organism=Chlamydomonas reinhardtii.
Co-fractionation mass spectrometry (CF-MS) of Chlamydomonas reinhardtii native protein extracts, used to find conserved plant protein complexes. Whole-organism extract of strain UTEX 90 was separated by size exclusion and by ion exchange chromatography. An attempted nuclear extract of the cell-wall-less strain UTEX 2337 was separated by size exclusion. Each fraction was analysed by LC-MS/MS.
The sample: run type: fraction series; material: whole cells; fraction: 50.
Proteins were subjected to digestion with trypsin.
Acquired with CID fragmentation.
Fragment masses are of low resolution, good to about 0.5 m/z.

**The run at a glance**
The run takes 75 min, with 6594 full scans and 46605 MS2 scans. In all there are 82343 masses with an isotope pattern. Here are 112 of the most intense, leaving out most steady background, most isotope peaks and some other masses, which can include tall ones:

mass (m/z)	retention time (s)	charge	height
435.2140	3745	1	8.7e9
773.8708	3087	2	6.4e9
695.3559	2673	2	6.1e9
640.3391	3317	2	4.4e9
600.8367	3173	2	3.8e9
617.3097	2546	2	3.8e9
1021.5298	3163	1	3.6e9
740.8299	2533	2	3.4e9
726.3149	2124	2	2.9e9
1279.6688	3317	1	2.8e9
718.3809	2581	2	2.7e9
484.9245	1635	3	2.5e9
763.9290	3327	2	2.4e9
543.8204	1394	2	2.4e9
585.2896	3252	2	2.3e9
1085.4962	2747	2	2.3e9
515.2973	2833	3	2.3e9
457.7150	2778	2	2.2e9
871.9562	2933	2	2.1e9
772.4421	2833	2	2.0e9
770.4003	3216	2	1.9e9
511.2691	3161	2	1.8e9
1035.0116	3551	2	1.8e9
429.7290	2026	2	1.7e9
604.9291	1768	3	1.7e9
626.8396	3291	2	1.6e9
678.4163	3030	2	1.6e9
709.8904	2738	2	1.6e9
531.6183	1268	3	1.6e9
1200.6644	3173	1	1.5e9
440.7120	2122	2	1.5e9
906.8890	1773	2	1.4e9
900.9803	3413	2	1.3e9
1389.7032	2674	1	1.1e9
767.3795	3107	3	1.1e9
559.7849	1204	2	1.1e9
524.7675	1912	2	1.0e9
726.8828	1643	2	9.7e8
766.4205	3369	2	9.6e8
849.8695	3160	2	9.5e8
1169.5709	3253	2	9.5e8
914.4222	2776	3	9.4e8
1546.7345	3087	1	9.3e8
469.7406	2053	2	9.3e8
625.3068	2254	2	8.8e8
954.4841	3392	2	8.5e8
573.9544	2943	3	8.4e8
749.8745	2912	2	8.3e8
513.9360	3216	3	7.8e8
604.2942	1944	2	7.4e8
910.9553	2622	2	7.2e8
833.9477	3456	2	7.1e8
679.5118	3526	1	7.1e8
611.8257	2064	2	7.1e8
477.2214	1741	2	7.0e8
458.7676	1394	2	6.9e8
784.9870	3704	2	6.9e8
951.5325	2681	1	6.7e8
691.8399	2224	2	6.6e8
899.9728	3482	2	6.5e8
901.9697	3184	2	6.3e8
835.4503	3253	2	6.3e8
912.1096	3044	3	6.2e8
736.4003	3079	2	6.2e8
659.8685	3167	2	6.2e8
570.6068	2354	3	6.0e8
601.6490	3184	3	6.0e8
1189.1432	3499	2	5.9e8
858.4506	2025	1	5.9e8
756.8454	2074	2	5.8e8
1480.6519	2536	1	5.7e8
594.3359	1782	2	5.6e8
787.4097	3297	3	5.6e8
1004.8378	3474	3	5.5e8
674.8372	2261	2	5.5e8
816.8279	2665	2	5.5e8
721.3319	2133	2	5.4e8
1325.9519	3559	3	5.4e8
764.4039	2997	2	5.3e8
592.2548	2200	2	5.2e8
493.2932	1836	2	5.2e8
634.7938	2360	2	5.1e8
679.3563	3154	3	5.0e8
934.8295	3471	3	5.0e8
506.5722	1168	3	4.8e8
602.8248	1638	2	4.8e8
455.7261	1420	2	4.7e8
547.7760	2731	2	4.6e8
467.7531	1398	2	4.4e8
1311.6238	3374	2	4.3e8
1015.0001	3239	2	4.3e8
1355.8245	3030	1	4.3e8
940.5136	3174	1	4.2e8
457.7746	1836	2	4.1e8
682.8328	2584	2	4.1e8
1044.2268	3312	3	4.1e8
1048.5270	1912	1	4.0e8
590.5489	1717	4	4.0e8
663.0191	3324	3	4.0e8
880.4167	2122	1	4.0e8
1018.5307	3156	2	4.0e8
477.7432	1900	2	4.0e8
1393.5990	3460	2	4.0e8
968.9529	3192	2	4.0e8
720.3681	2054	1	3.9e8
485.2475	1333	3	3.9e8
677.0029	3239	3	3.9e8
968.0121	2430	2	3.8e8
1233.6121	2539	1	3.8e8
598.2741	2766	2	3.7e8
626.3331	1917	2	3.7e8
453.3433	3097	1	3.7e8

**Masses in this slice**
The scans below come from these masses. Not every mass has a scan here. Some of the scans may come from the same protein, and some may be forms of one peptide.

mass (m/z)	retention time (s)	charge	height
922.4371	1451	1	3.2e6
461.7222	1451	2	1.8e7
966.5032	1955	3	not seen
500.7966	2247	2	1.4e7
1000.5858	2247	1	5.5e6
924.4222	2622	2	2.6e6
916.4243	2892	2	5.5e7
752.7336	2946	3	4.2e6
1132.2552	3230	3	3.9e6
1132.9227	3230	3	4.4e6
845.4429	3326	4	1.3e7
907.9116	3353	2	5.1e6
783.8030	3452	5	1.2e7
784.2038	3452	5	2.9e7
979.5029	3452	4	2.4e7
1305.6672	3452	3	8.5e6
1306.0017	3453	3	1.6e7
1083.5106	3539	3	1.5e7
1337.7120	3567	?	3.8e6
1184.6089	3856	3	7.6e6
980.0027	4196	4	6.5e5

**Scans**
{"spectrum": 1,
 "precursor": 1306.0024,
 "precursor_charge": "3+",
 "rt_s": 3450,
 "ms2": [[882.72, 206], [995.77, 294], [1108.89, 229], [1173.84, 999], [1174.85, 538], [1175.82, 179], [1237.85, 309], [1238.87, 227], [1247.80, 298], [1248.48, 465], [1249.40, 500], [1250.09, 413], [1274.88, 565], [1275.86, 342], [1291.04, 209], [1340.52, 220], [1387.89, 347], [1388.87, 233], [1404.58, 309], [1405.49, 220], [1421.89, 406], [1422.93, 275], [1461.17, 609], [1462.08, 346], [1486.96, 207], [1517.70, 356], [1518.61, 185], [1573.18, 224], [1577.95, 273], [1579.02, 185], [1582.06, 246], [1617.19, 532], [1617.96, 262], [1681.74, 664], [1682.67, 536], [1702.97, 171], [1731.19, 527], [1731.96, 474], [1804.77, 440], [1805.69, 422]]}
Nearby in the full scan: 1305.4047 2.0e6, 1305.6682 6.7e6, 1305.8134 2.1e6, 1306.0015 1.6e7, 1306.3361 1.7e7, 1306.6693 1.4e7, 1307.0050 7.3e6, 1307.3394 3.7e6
Peptide: IGHFVEAQILEALGVDYIDESEVLTPADEIHHINK at M+1
Chance of being right: 0.65
Could also be: IGHFVEAQILEALGVDYIDESEVLTPADEIHHIN[Deamidated]K (0.25)
The extra dalton could be deamidation or an isotope peak.
From: pyridoxal 5'-phosphate synthase (glutamine hydrolyzing) (CHLRE_15g643550v5, A0A2K3CWZ6)
Annotation for the leading candidate: 1173.84 y10, 1274.88 y11, 1387.89 y12, 1486.96 y13, 1247.80 y22²⁺, 1404.58 y25²⁺, 1461.17 y26²⁺, 1517.70 y27²⁺, 1617.19 y29²⁺, 1681.74 y30²⁺, 1731.19 y31²⁺, 1804.77 y32²⁺, 1249.40 y33³⁺, 882.72 b8, 995.77 b9, 1108.89 b10, 1237.85 b11, 1421.89 b13, 1577.95 b15 or b29²⁺, 1702.97 y15 or b31²⁺, 1174.85 y10 M+1, 1238.87 b11 M+1, 1275.86 y11 M+1, 1388.87 y12 M+1, 1422.93 b13 M+1

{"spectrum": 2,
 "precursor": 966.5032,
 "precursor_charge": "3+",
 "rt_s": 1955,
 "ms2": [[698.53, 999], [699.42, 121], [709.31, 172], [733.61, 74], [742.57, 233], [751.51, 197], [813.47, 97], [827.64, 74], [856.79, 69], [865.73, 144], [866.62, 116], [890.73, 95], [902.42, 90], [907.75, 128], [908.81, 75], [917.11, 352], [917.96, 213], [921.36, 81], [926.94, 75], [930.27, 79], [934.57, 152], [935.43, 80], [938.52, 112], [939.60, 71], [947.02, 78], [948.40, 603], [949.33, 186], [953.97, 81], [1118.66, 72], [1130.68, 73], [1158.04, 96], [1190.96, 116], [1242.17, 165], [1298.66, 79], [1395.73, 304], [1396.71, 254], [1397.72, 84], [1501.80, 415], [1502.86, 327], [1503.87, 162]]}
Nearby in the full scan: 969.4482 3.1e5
Peptide: LLTSPAGPRPGAPQSAPPATTDAGPAPSTGR at M+1
Chance of being right: 0.90
From: Histone RNA hairpin-binding protein RNA-binding domain-containing protein (CHLRE_06g286800v5, A0A2K3DQ57)
Annotation: 813.47 y9, 1130.68 y12, 1298.66 y14, 1395.73 y15, 698.53 y15²⁺, 953.97 y21²⁺, 1158.04 y25²⁺, 1118.66 b12, 1501.80 b16, 751.51 b16²⁺, 934.57 b20²⁺, 1190.96 b26²⁺, 742.57 y8 or b16-H2O²⁺, 1396.71 y15 M+1, 1502.86 b16 M+1

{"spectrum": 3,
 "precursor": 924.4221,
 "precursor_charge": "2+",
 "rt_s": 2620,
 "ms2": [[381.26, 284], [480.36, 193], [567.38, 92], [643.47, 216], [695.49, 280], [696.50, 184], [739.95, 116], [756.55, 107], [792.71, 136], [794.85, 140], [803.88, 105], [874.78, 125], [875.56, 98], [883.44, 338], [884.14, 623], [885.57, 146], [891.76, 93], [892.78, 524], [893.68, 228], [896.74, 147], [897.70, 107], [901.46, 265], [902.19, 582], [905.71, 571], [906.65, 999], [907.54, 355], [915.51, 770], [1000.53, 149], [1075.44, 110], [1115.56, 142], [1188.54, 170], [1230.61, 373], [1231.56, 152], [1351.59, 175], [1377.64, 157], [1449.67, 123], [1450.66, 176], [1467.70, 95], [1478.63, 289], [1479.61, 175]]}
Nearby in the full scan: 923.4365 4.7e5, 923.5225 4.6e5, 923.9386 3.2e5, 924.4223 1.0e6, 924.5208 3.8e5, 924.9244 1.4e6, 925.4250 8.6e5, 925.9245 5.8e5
Peptide: QLQTM[Oxidation]DDDELYVYAK
Chance of being right: 0.99
From: pyridoxal 5'-phosphate synthase (glutamine hydrolyzing) (CHLRE_15g643550v5, A0A2K3CWZ6)
Annotation: 381.26 y3, 480.36 y4, 643.47 y5, 756.55 y6, 885.57 y7, 1000.53 y8, 1115.56 y9, 1230.61 y10, 1377.64 y11, 1478.63 y12, 739.95 y12²⁺, 803.88 y13²⁺, 1467.70 b12, 794.85 y13-H2O²⁺, 1075.44 b9-NH3, 1188.54 b10-NH3, 1351.59 b11-NH3, 1449.67 b12-H2O, 1450.66 b12-NH3, 915.51 p-H2O²⁺, 1231.56 y10 M+1, 1479.61 y12 M+1

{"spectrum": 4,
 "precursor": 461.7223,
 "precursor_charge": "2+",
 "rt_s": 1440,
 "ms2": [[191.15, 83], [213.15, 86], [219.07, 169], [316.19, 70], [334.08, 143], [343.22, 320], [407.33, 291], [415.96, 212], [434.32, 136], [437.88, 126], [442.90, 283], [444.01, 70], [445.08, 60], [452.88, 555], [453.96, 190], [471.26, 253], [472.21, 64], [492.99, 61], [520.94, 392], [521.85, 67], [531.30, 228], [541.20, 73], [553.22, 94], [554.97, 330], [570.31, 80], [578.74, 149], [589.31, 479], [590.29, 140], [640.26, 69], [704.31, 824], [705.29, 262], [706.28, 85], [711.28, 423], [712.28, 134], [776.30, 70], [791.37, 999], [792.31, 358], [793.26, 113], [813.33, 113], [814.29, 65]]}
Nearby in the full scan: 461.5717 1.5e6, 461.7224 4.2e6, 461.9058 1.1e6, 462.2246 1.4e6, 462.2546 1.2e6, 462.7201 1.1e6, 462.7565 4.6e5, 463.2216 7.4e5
Peptide: MSDPTMIK
Chance of being right: 0.98
From: pyridoxal 5'-phosphate synthase (glutamine hydrolyzing) (CHLRE_15g643550v5, A0A2K3CWZ6)
Annotation: 589.31 y5, 704.31 y6, 791.37 y7, 219.07 b2, 334.08 b3, 776.30 b7, 316.19 b3-H2O, 191.15 a2, 452.88 p-H2O²⁺, 590.29 y5 M+1, 705.29 y6 M+1, 792.31 y7 M+1

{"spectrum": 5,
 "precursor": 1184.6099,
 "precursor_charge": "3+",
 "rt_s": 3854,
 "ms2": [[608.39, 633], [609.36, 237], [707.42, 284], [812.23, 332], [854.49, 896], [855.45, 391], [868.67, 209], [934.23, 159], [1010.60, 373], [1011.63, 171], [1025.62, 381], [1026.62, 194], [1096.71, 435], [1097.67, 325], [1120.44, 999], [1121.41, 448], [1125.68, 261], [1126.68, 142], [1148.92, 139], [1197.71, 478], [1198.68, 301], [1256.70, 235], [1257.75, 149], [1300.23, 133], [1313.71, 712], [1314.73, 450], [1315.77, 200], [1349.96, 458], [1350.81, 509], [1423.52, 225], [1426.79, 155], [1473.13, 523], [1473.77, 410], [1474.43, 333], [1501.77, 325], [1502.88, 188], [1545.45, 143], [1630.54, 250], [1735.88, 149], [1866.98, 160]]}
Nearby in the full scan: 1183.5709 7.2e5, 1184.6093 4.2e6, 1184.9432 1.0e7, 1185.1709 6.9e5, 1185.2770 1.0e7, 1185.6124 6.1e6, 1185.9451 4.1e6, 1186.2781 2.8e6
Peptide: LPVVNFAAGGVATPADAALMMQLGMDGVFVGSGIFK
Chance of being right: 0.90
From: pyridoxal 5'-phosphate synthase (glutamine hydrolyzing) (CHLRE_15g643550v5, A0A2K3CWZ6)
Annotation: 608.39 y6, 707.42 y7, 854.49 y8, 1010.60 y10, 1125.68 y11, 1256.70 y12, 1313.71 y13, 1426.79 y14, 1025.62 b11, 1096.71 b12, 1197.71 b13, 812.23 b18²⁺, 1735.88 b19, 868.67 b19²⁺, 1866.98 b20, 934.23 b20²⁺, 1120.44 b23²⁺, 1148.92 b24²⁺, 1300.23 b27²⁺, 1349.96 b28²⁺, 1423.52 b29²⁺, 1473.13 b30²⁺, 609.36 y6 M+1, 855.45 y8 M+1, 1011.63 y10 M+1, 1026.62 b11 M+1, 1097.67 b12 M+1, 1126.68 y11 M+1, 1198.68 b13 M+1, 1257.75 y12 M+1, 1314.73 y13 M+1

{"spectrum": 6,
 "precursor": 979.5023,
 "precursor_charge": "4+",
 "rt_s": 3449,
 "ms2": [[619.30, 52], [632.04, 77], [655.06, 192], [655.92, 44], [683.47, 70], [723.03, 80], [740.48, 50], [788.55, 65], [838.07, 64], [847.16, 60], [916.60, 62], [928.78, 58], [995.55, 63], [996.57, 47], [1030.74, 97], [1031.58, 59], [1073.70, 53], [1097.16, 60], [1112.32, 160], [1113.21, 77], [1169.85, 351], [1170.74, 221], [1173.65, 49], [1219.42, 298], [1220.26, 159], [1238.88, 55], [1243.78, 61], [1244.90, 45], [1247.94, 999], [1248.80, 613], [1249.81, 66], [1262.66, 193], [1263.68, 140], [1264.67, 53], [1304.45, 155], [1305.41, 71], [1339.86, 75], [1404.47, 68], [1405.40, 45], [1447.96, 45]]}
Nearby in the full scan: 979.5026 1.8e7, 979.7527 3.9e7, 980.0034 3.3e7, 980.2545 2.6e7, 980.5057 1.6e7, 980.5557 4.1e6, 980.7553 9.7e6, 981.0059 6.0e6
Peptide: IGHFVEAQILEALGVDYIDESEVLTPADEIHHINK
Chance of being right: 0.90
From: pyridoxal 5'-phosphate synthase (glutamine hydrolyzing) (CHLRE_15g643550v5, A0A2K3CWZ6)
Annotation: 1173.65 y10, 916.60 y16²⁺, 1030.74 y18²⁺, 1112.32 y19²⁺, 1169.85 y20²⁺, 1219.42 y21²⁺, 1247.94 y22²⁺, 1304.45 y23²⁺, 1339.86 y24²⁺, 1404.47 y25²⁺, 683.47 b6, 995.55 b9, 619.30 b11²⁺, 655.06 b12²⁺, 847.16 b16²⁺, 928.78 b17²⁺, 996.57 b9 M+1

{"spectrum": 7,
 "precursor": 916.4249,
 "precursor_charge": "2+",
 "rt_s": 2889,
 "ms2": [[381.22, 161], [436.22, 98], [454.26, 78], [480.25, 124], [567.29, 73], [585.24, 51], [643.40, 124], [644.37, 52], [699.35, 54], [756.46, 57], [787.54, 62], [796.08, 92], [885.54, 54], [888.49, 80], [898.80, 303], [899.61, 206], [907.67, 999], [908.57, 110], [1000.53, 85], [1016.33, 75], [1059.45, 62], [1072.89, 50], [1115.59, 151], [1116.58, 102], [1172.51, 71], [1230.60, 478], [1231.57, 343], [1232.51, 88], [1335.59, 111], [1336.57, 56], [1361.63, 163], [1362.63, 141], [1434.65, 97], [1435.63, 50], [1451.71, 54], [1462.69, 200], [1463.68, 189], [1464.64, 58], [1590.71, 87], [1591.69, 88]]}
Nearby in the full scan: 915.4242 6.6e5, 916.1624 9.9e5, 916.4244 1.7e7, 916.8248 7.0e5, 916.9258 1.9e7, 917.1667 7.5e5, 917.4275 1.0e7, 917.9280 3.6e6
Compared with scan 3, the neutral mass is about 15.99 Da lighter. The peaks in common include that scan's y3, y4, y5, y6, y7, y8, y9 and y10. Shifted by that mass, divided by the ion's charge: scan 3's b12 to 1451.71, y11 to 1361.63, y12 to 1462.69, y13²⁺ to 796.08.
Peptide: QLQTMDDDELYVYAK
Chance of being right: 0.99
From: pyridoxal 5'-phosphate synthase (glutamine hydrolyzing) (CHLRE_15g643550v5, A0A2K3CWZ6)
Annotation: 381.22 y3, 480.25 y4, 643.40 y5, 756.46 y6, 885.54 y7, 1000.53 y8, 1115.59 y9, 1230.60 y10, 1361.63 y11, 1462.69 y12, 1590.71 y13, 796.08 y13²⁺, 1451.71 b12, 454.26 b4-NH3, 585.24 b5-NH3, 699.35 b6-H2O, 1059.45 b9-NH3, 1172.51 b10-NH3, 1335.59 b11-NH3, 1434.65 b12-NH3, 907.67 p-H2O²⁺, 644.37 y5 M+1, 1116.58 y9 M+1, 1231.57 y10 M+1, 1336.57 b11-NH3 M+1, 1362.63 y11 M+1, 1435.63 b12-NH3 M+1, 1463.68 y12 M+1, 1591.69 y13 M+1

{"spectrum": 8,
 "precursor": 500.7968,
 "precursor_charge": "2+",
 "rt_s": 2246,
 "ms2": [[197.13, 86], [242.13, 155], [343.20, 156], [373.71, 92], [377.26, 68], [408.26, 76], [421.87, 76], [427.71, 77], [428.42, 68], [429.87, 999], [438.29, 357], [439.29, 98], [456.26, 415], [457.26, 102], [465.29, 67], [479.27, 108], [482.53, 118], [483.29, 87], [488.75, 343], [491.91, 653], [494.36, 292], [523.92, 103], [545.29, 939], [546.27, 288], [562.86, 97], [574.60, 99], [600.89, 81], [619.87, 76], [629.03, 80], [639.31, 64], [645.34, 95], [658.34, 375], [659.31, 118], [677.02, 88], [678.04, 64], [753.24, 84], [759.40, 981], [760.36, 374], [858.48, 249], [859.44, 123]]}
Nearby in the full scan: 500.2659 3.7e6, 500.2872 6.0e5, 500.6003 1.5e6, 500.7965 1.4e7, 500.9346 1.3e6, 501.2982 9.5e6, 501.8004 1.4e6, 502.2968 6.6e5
Peptide: AAVTIPVMAK
Chance of being right: 0.99
From: pyridoxal 5'-phosphate synthase (glutamine hydrolyzing) (CHLRE_15g643550v5, A0A2K3CWZ6)
Annotation: 545.29 y5, 658.34 y6, 759.40 y7, 858.48 y8, 429.87 y8²⁺, 465.29 y9²⁺, 242.13 b3, 343.20 b4, 456.26 b5, 438.29 b5-H2O, 491.91 p-H2O²⁺, 439.29 b5-H2O M+1, 457.26 b5 M+1, 546.27 y5 M+1, 659.31 y6 M+1, 760.36 y7 M+1, 859.44 y8 M+1

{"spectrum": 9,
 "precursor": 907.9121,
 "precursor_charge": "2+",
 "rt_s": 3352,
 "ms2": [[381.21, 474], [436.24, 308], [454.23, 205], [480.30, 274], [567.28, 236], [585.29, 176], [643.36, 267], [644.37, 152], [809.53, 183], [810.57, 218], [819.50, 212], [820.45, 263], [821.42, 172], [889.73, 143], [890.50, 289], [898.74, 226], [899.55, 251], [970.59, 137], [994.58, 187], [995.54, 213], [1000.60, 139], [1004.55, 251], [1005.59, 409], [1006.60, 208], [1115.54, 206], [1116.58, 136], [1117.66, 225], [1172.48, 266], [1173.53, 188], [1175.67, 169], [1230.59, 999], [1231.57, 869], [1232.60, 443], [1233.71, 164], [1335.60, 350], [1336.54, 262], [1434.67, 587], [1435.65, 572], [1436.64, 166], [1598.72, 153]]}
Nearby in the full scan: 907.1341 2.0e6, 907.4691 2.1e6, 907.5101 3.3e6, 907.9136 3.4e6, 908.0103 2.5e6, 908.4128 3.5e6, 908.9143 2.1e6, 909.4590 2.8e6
Compared with scan 7, this peptide measures about 17.03 Da lighter. Recurring here: scan 7's y3, y4, y5, y8, y9 and y10. Shifted by that mass: scan 7's b12 to 1434.67.
Peptide: [Gln->pyro-Glu]-QLQTMDDDELYVYAK
Chance of being right: 0.99
From: pyridoxal 5'-phosphate synthase (glutamine hydrolyzing) (CHLRE_15g643550v5, A0A2K3CWZ6)
Annotation: 381.21 y3, 480.30 y4, 643.36 y5, 1000.60 y8, 1115.54 y9, 1230.59 y10, 454.23 b4, 585.29 b5, 1172.48 b10, 1335.60 b11, 1434.67 b12, 436.24 b4-H2O, 567.28 b5-H2O, 898.74 p-H2O²⁺, 1116.58 y9 M+1, 1173.53 b10 M+1, 1231.57 y10 M+1, 1336.54 b11 M+1, 1435.65 b12 M+1

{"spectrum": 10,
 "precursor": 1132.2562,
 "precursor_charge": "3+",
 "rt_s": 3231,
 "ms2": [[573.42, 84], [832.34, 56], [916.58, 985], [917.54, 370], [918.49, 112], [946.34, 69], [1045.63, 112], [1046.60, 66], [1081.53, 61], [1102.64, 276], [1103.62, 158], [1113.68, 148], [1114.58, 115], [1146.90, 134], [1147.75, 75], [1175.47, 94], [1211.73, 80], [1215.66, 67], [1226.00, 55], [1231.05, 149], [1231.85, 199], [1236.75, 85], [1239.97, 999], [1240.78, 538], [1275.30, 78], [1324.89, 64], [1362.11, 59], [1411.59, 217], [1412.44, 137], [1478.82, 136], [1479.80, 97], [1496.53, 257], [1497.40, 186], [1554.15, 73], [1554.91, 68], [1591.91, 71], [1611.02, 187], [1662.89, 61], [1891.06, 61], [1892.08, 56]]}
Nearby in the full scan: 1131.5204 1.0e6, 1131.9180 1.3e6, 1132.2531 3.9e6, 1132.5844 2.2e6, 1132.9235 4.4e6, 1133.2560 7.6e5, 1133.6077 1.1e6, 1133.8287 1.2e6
Peptide: AIVQAVTHYNNPAVLAEVSSNLGEPM[Oxidation]VGIDIR at M+1
Chance of being right: 0.75
Could also be: AIVQAVTHYNNPAVLAEVSSN[Deamidated]LGEPM[Oxidation]VGIDIR (0.10); anything else (0.15)
The extra dalton could be deamidation or an isotope peak.
From: pyridoxal 5'-phosphate synthase (glutamine hydrolyzing) (CHLRE_15g643550v5, A0A2K3CWZ6)
Annotation for the leading candidate: 573.42 y5, 916.58 y8, 1045.63 y9, 1102.64 y10, 1215.66 y11, 1211.73 b11, 1478.82 b14, 1591.91 b15, 1662.89 b16, 832.34 b16²⁺, 1891.06 b18, 946.34 b18²⁺, 1146.90 b22²⁺, 1175.47 b23²⁺, 1239.97 b24²⁺, 1362.11 b26²⁺, 1411.59 b27²⁺, 1496.53 b29²⁺, 1554.15 b30²⁺, 1231.05 b24-H2O²⁺ or b24-NH3²⁺, 917.54 y8 M+1, 1046.60 y9 M+1, 1103.62 y10 M+1, 1479.80 b14 M+1, 1892.08 b18 M+1

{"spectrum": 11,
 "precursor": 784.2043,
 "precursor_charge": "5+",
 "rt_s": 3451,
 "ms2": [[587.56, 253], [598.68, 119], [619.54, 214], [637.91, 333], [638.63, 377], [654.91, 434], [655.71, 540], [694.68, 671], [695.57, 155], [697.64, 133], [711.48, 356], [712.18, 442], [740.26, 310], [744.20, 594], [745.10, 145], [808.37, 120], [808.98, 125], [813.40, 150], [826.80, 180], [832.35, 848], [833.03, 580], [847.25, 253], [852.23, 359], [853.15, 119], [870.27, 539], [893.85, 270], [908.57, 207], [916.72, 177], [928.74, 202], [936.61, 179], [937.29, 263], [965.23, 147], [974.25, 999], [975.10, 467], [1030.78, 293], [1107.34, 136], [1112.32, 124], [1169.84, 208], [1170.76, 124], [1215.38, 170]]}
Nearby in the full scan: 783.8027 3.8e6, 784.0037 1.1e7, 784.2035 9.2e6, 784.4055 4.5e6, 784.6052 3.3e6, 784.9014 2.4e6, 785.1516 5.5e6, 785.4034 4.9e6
Peptide: IGHFVEAQILEALGVDYIDESEVLTPADEIHHINK at M+2
Chance of being right: 0.85
Could also be: anything else (0.15)
From: pyridoxal 5'-phosphate synthase (glutamine hydrolyzing) (CHLRE_15g643550v5, A0A2K3CWZ6)
Annotation: 587.56 y10²⁺, 637.91 y11²⁺, 744.20 y13²⁺, 852.23 y15²⁺, 916.72 y16²⁺, 974.25 y17²⁺, 1030.78 y18²⁺, 1112.32 y19²⁺, 1169.84 y20²⁺, 813.40 y21³⁺, 832.35 y22³⁺, 893.85 y24³⁺, 936.61 y25³⁺, 619.54 b11²⁺, 654.91 b12²⁺, 711.48 b13²⁺, 740.26 b14²⁺, 847.25 b16²⁺, 928.74 b17²⁺, 1107.34 b20²⁺, 1215.38 b22²⁺

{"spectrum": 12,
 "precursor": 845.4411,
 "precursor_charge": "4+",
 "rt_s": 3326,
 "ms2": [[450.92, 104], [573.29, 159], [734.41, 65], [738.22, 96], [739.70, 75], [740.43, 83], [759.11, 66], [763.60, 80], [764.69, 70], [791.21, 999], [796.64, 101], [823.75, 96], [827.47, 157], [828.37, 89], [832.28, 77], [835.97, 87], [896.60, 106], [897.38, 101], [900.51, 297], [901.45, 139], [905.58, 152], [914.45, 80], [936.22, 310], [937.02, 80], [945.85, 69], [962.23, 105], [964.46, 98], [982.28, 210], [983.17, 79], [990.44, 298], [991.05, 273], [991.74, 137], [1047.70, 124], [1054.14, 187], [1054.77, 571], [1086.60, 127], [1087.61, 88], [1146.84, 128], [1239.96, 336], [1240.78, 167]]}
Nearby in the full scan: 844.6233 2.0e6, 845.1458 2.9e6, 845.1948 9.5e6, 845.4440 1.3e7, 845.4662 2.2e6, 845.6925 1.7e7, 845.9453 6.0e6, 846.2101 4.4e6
Peptide: AIVQAVTHYNNPAVLAEVSSN[Deamidated]LGEPMVGIDIR
Chance of being right: 0.25
Could also be: AIVQAVTHYNN[Deamidated]PAVLAEVSSNLGEPMVGIDIR (0.20); AIVQAVTHYN[Deamidated]NPAVLAEVSSNLGEPMVGIDIR (0.20); AIVQAVTHYNNPAVLAEVSSNLGEPMVGIDIR at M+1 (0.10); anything else (0.25)
From: pyridoxal 5'-phosphate synthase (glutamine hydrolyzing) (CHLRE_15g643550v5, A0A2K3CWZ6), if the peptide is right
Annotation for the leading candidate: 573.29 y5, 900.51 y8, 450.92 y8²⁺, 1086.60 y10, 796.64 b15²⁺, 832.28 b16²⁺, 896.60 b17²⁺, 945.85 b18²⁺, 1239.96 b24²⁺, 991.74 y19-H2O²⁺, 901.45 y8 M+1, 1087.61 y10 M+1

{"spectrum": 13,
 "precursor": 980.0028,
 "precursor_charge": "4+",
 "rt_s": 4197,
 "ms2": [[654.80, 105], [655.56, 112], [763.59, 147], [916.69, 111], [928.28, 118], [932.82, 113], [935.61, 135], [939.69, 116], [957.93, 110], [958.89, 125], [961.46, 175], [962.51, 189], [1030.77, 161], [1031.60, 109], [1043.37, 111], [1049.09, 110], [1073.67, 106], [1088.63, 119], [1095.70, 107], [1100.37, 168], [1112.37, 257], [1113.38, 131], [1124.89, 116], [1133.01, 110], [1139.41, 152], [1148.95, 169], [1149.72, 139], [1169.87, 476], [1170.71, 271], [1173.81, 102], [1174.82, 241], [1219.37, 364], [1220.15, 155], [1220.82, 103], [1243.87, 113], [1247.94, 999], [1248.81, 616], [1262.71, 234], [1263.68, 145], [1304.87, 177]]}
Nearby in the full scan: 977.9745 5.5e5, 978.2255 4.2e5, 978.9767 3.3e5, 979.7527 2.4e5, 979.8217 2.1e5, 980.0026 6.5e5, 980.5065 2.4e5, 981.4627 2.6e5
Peptide: IGHFVEAQILEALGVDYIDESEVLTPADEIHHINK at M+2
Chance of being right: 0.85
Could also be: IGHFVEAQILEALGVDYIDESEVLTPADEIHHIN[Deamidated]K at M+1 (0.05)
The extra dalton could be deamidation or an isotope peak.
From: pyridoxal 5'-phosphate synthase (glutamine hydrolyzing) (CHLRE_15g643550v5, A0A2K3CWZ6)
Annotation for the leading candidate: 916.69 y16²⁺, 1030.77 y18²⁺, 1112.37 y19²⁺, 1169.87 y20²⁺, 1219.37 y21²⁺, 1247.94 y22²⁺, 654.80 b12²⁺

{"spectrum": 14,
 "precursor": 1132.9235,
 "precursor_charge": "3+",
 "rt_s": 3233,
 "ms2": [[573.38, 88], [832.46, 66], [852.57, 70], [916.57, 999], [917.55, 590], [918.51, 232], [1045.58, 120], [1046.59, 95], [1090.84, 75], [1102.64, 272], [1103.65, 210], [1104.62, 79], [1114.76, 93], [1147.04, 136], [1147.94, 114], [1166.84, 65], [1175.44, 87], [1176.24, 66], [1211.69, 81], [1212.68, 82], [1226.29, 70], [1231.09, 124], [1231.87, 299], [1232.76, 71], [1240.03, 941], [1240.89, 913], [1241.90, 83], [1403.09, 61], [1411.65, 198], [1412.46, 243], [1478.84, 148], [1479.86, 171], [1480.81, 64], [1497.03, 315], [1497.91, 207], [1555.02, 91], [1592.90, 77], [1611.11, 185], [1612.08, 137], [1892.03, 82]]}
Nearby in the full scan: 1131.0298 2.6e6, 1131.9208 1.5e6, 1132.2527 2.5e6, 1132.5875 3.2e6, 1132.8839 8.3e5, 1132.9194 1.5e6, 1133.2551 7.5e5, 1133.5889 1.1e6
Peptide: AIVQAVTHYNN[Deamidated]PAVLAEVSSNLGEPM[Oxidation]VGIDIR at M+2
Chance of being right: 0.40
Could also be: AIVQAVTHYN[Deamidated]NPAVLAEVSSNLGEPM[Oxidation]VGIDIR at M+2 (0.40); AIVQ[Deamidated]AVTHYNNPAVLAEVSSNLGEPM[Oxidation]VGIDIR at M+2 (0.10); anything else (0.10)
From: pyridoxal 5'-phosphate synthase (glutamine hydrolyzing) (CHLRE_15g643550v5, A0A2K3CWZ6)
Annotation for the leading candidate: 573.38 y5, 916.57 y8, 1045.58 y9, 1102.64 y10, 1212.68 b11, 1479.86 b14, 1592.90 b15, 832.46 b16²⁺, 1892.03 b18, 1090.84 b21²⁺, 1147.04 b22²⁺, 1175.44 b23²⁺, 1240.03 b24²⁺, 1411.65 b27²⁺, 1497.03 b29²⁺, 1611.11 b31²⁺, 1166.84 b23-H2O²⁺, 1231.09 b24-H2O²⁺, 917.55 y8 M+1, 1046.59 y9 M+1, 1103.65 y10 M+1, 1480.81 b14 M+1

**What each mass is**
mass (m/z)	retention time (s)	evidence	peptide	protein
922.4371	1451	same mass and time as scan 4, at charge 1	MSDPTMIK	pyridoxal 5'-phosphate synthase (glutamine hydrolyzing) (A0A2K3CWZ6)
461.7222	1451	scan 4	MSDPTMIK	pyridoxal 5'-phosphate synthase (glutamine hydrolyzing) (A0A2K3CWZ6)
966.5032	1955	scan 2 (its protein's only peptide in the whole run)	LLTSPAGPRPGAPQSAPPATTDAGPAPSTGR at M+1	Histone RNA hairpin-binding protein RNA-binding domain-containing protein (A0A2K3DQ57) (rests on one peptide)
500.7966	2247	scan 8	AAVTIPVMAK	pyridoxal 5'-phosphate synthase (glutamine hydrolyzing) (A0A2K3CWZ6)
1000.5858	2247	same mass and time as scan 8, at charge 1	AAVTIPVMAK	pyridoxal 5'-phosphate synthase (glutamine hydrolyzing) (A0A2K3CWZ6)
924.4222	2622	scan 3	QLQTM[Oxidation]DDDELYVYAK	pyridoxal 5'-phosphate synthase (glutamine hydrolyzing) (A0A2K3CWZ6)
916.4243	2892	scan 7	QLQTMDDDELYVYAK	pyridoxal 5'-phosphate synthase (glutamine hydrolyzing) (A0A2K3CWZ6)
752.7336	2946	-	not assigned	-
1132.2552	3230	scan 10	AIVQAVTHYNNPAVLAEVSSNLGEPM[Oxidation]VGIDIR at M+1 (uncertain)	pyridoxal 5'-phosphate synthase (glutamine hydrolyzing) (A0A2K3CWZ6)
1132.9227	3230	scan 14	AIVQAVTHYNN[Deamidated]PAVLAEVSSNLGEPM[Oxidation]VGIDIR at M+2 (uncertain)	pyridoxal 5'-phosphate synthase (glutamine hydrolyzing) (A0A2K3CWZ6)
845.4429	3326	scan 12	AIVQAVTHYNNPAVLAEVSSN[Deamidated]LGEPMVGIDIR (only a guess)	pyridoxal 5'-phosphate synthase (glutamine hydrolyzing) (A0A2K3CWZ6), if the peptide is right
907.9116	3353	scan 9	[Gln->pyro-Glu]-QLQTMDDDELYVYAK	pyridoxal 5'-phosphate synthase (glutamine hydrolyzing) (A0A2K3CWZ6)
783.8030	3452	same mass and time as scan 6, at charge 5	IGHFVEAQILEALGVDYIDESEVLTPADEIHHINK	pyridoxal 5'-phosphate synthase (glutamine hydrolyzing) (A0A2K3CWZ6)
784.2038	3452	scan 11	IGHFVEAQILEALGVDYIDESEVLTPADEIHHINK at M+2	pyridoxal 5'-phosphate synthase (glutamine hydrolyzing) (A0A2K3CWZ6)
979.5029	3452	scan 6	IGHFVEAQILEALGVDYIDESEVLTPADEIHHINK	pyridoxal 5'-phosphate synthase (glutamine hydrolyzing) (A0A2K3CWZ6)
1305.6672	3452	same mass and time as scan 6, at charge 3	IGHFVEAQILEALGVDYIDESEVLTPADEIHHINK	pyridoxal 5'-phosphate synthase (glutamine hydrolyzing) (A0A2K3CWZ6)
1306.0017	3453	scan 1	IGHFVEAQILEALGVDYIDESEVLTPADEIHHINK at M+1 (uncertain)	pyridoxal 5'-phosphate synthase (glutamine hydrolyzing) (A0A2K3CWZ6)
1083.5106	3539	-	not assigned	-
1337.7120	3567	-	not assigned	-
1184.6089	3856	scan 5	LPVVNFAAGGVATPADAALMMQLGMDGVFVGSGIFK	pyridoxal 5'-phosphate synthase (glutamine hydrolyzing) (A0A2K3CWZ6)
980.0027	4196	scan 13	IGHFVEAQILEALGVDYIDESEVLTPADEIHHINK at M+2	pyridoxal 5'-phosphate synthase (glutamine hydrolyzing) (A0A2K3CWZ6)

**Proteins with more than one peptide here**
- Scans 1, 3, 4, 5, 6, 7, 8, 9, 10, 11, 13 and 14: 6 peptides of pyridoxal 5'-phosphate synthase (glutamine hydrolyzing) (CHLRE_15g643550v5, A0A2K3CWZ6). These scans cover residues 64-71, 75-84, 87-121, 176-190, 208-243 and 253-284 of its 296 residues. Scan 12 may belong here too.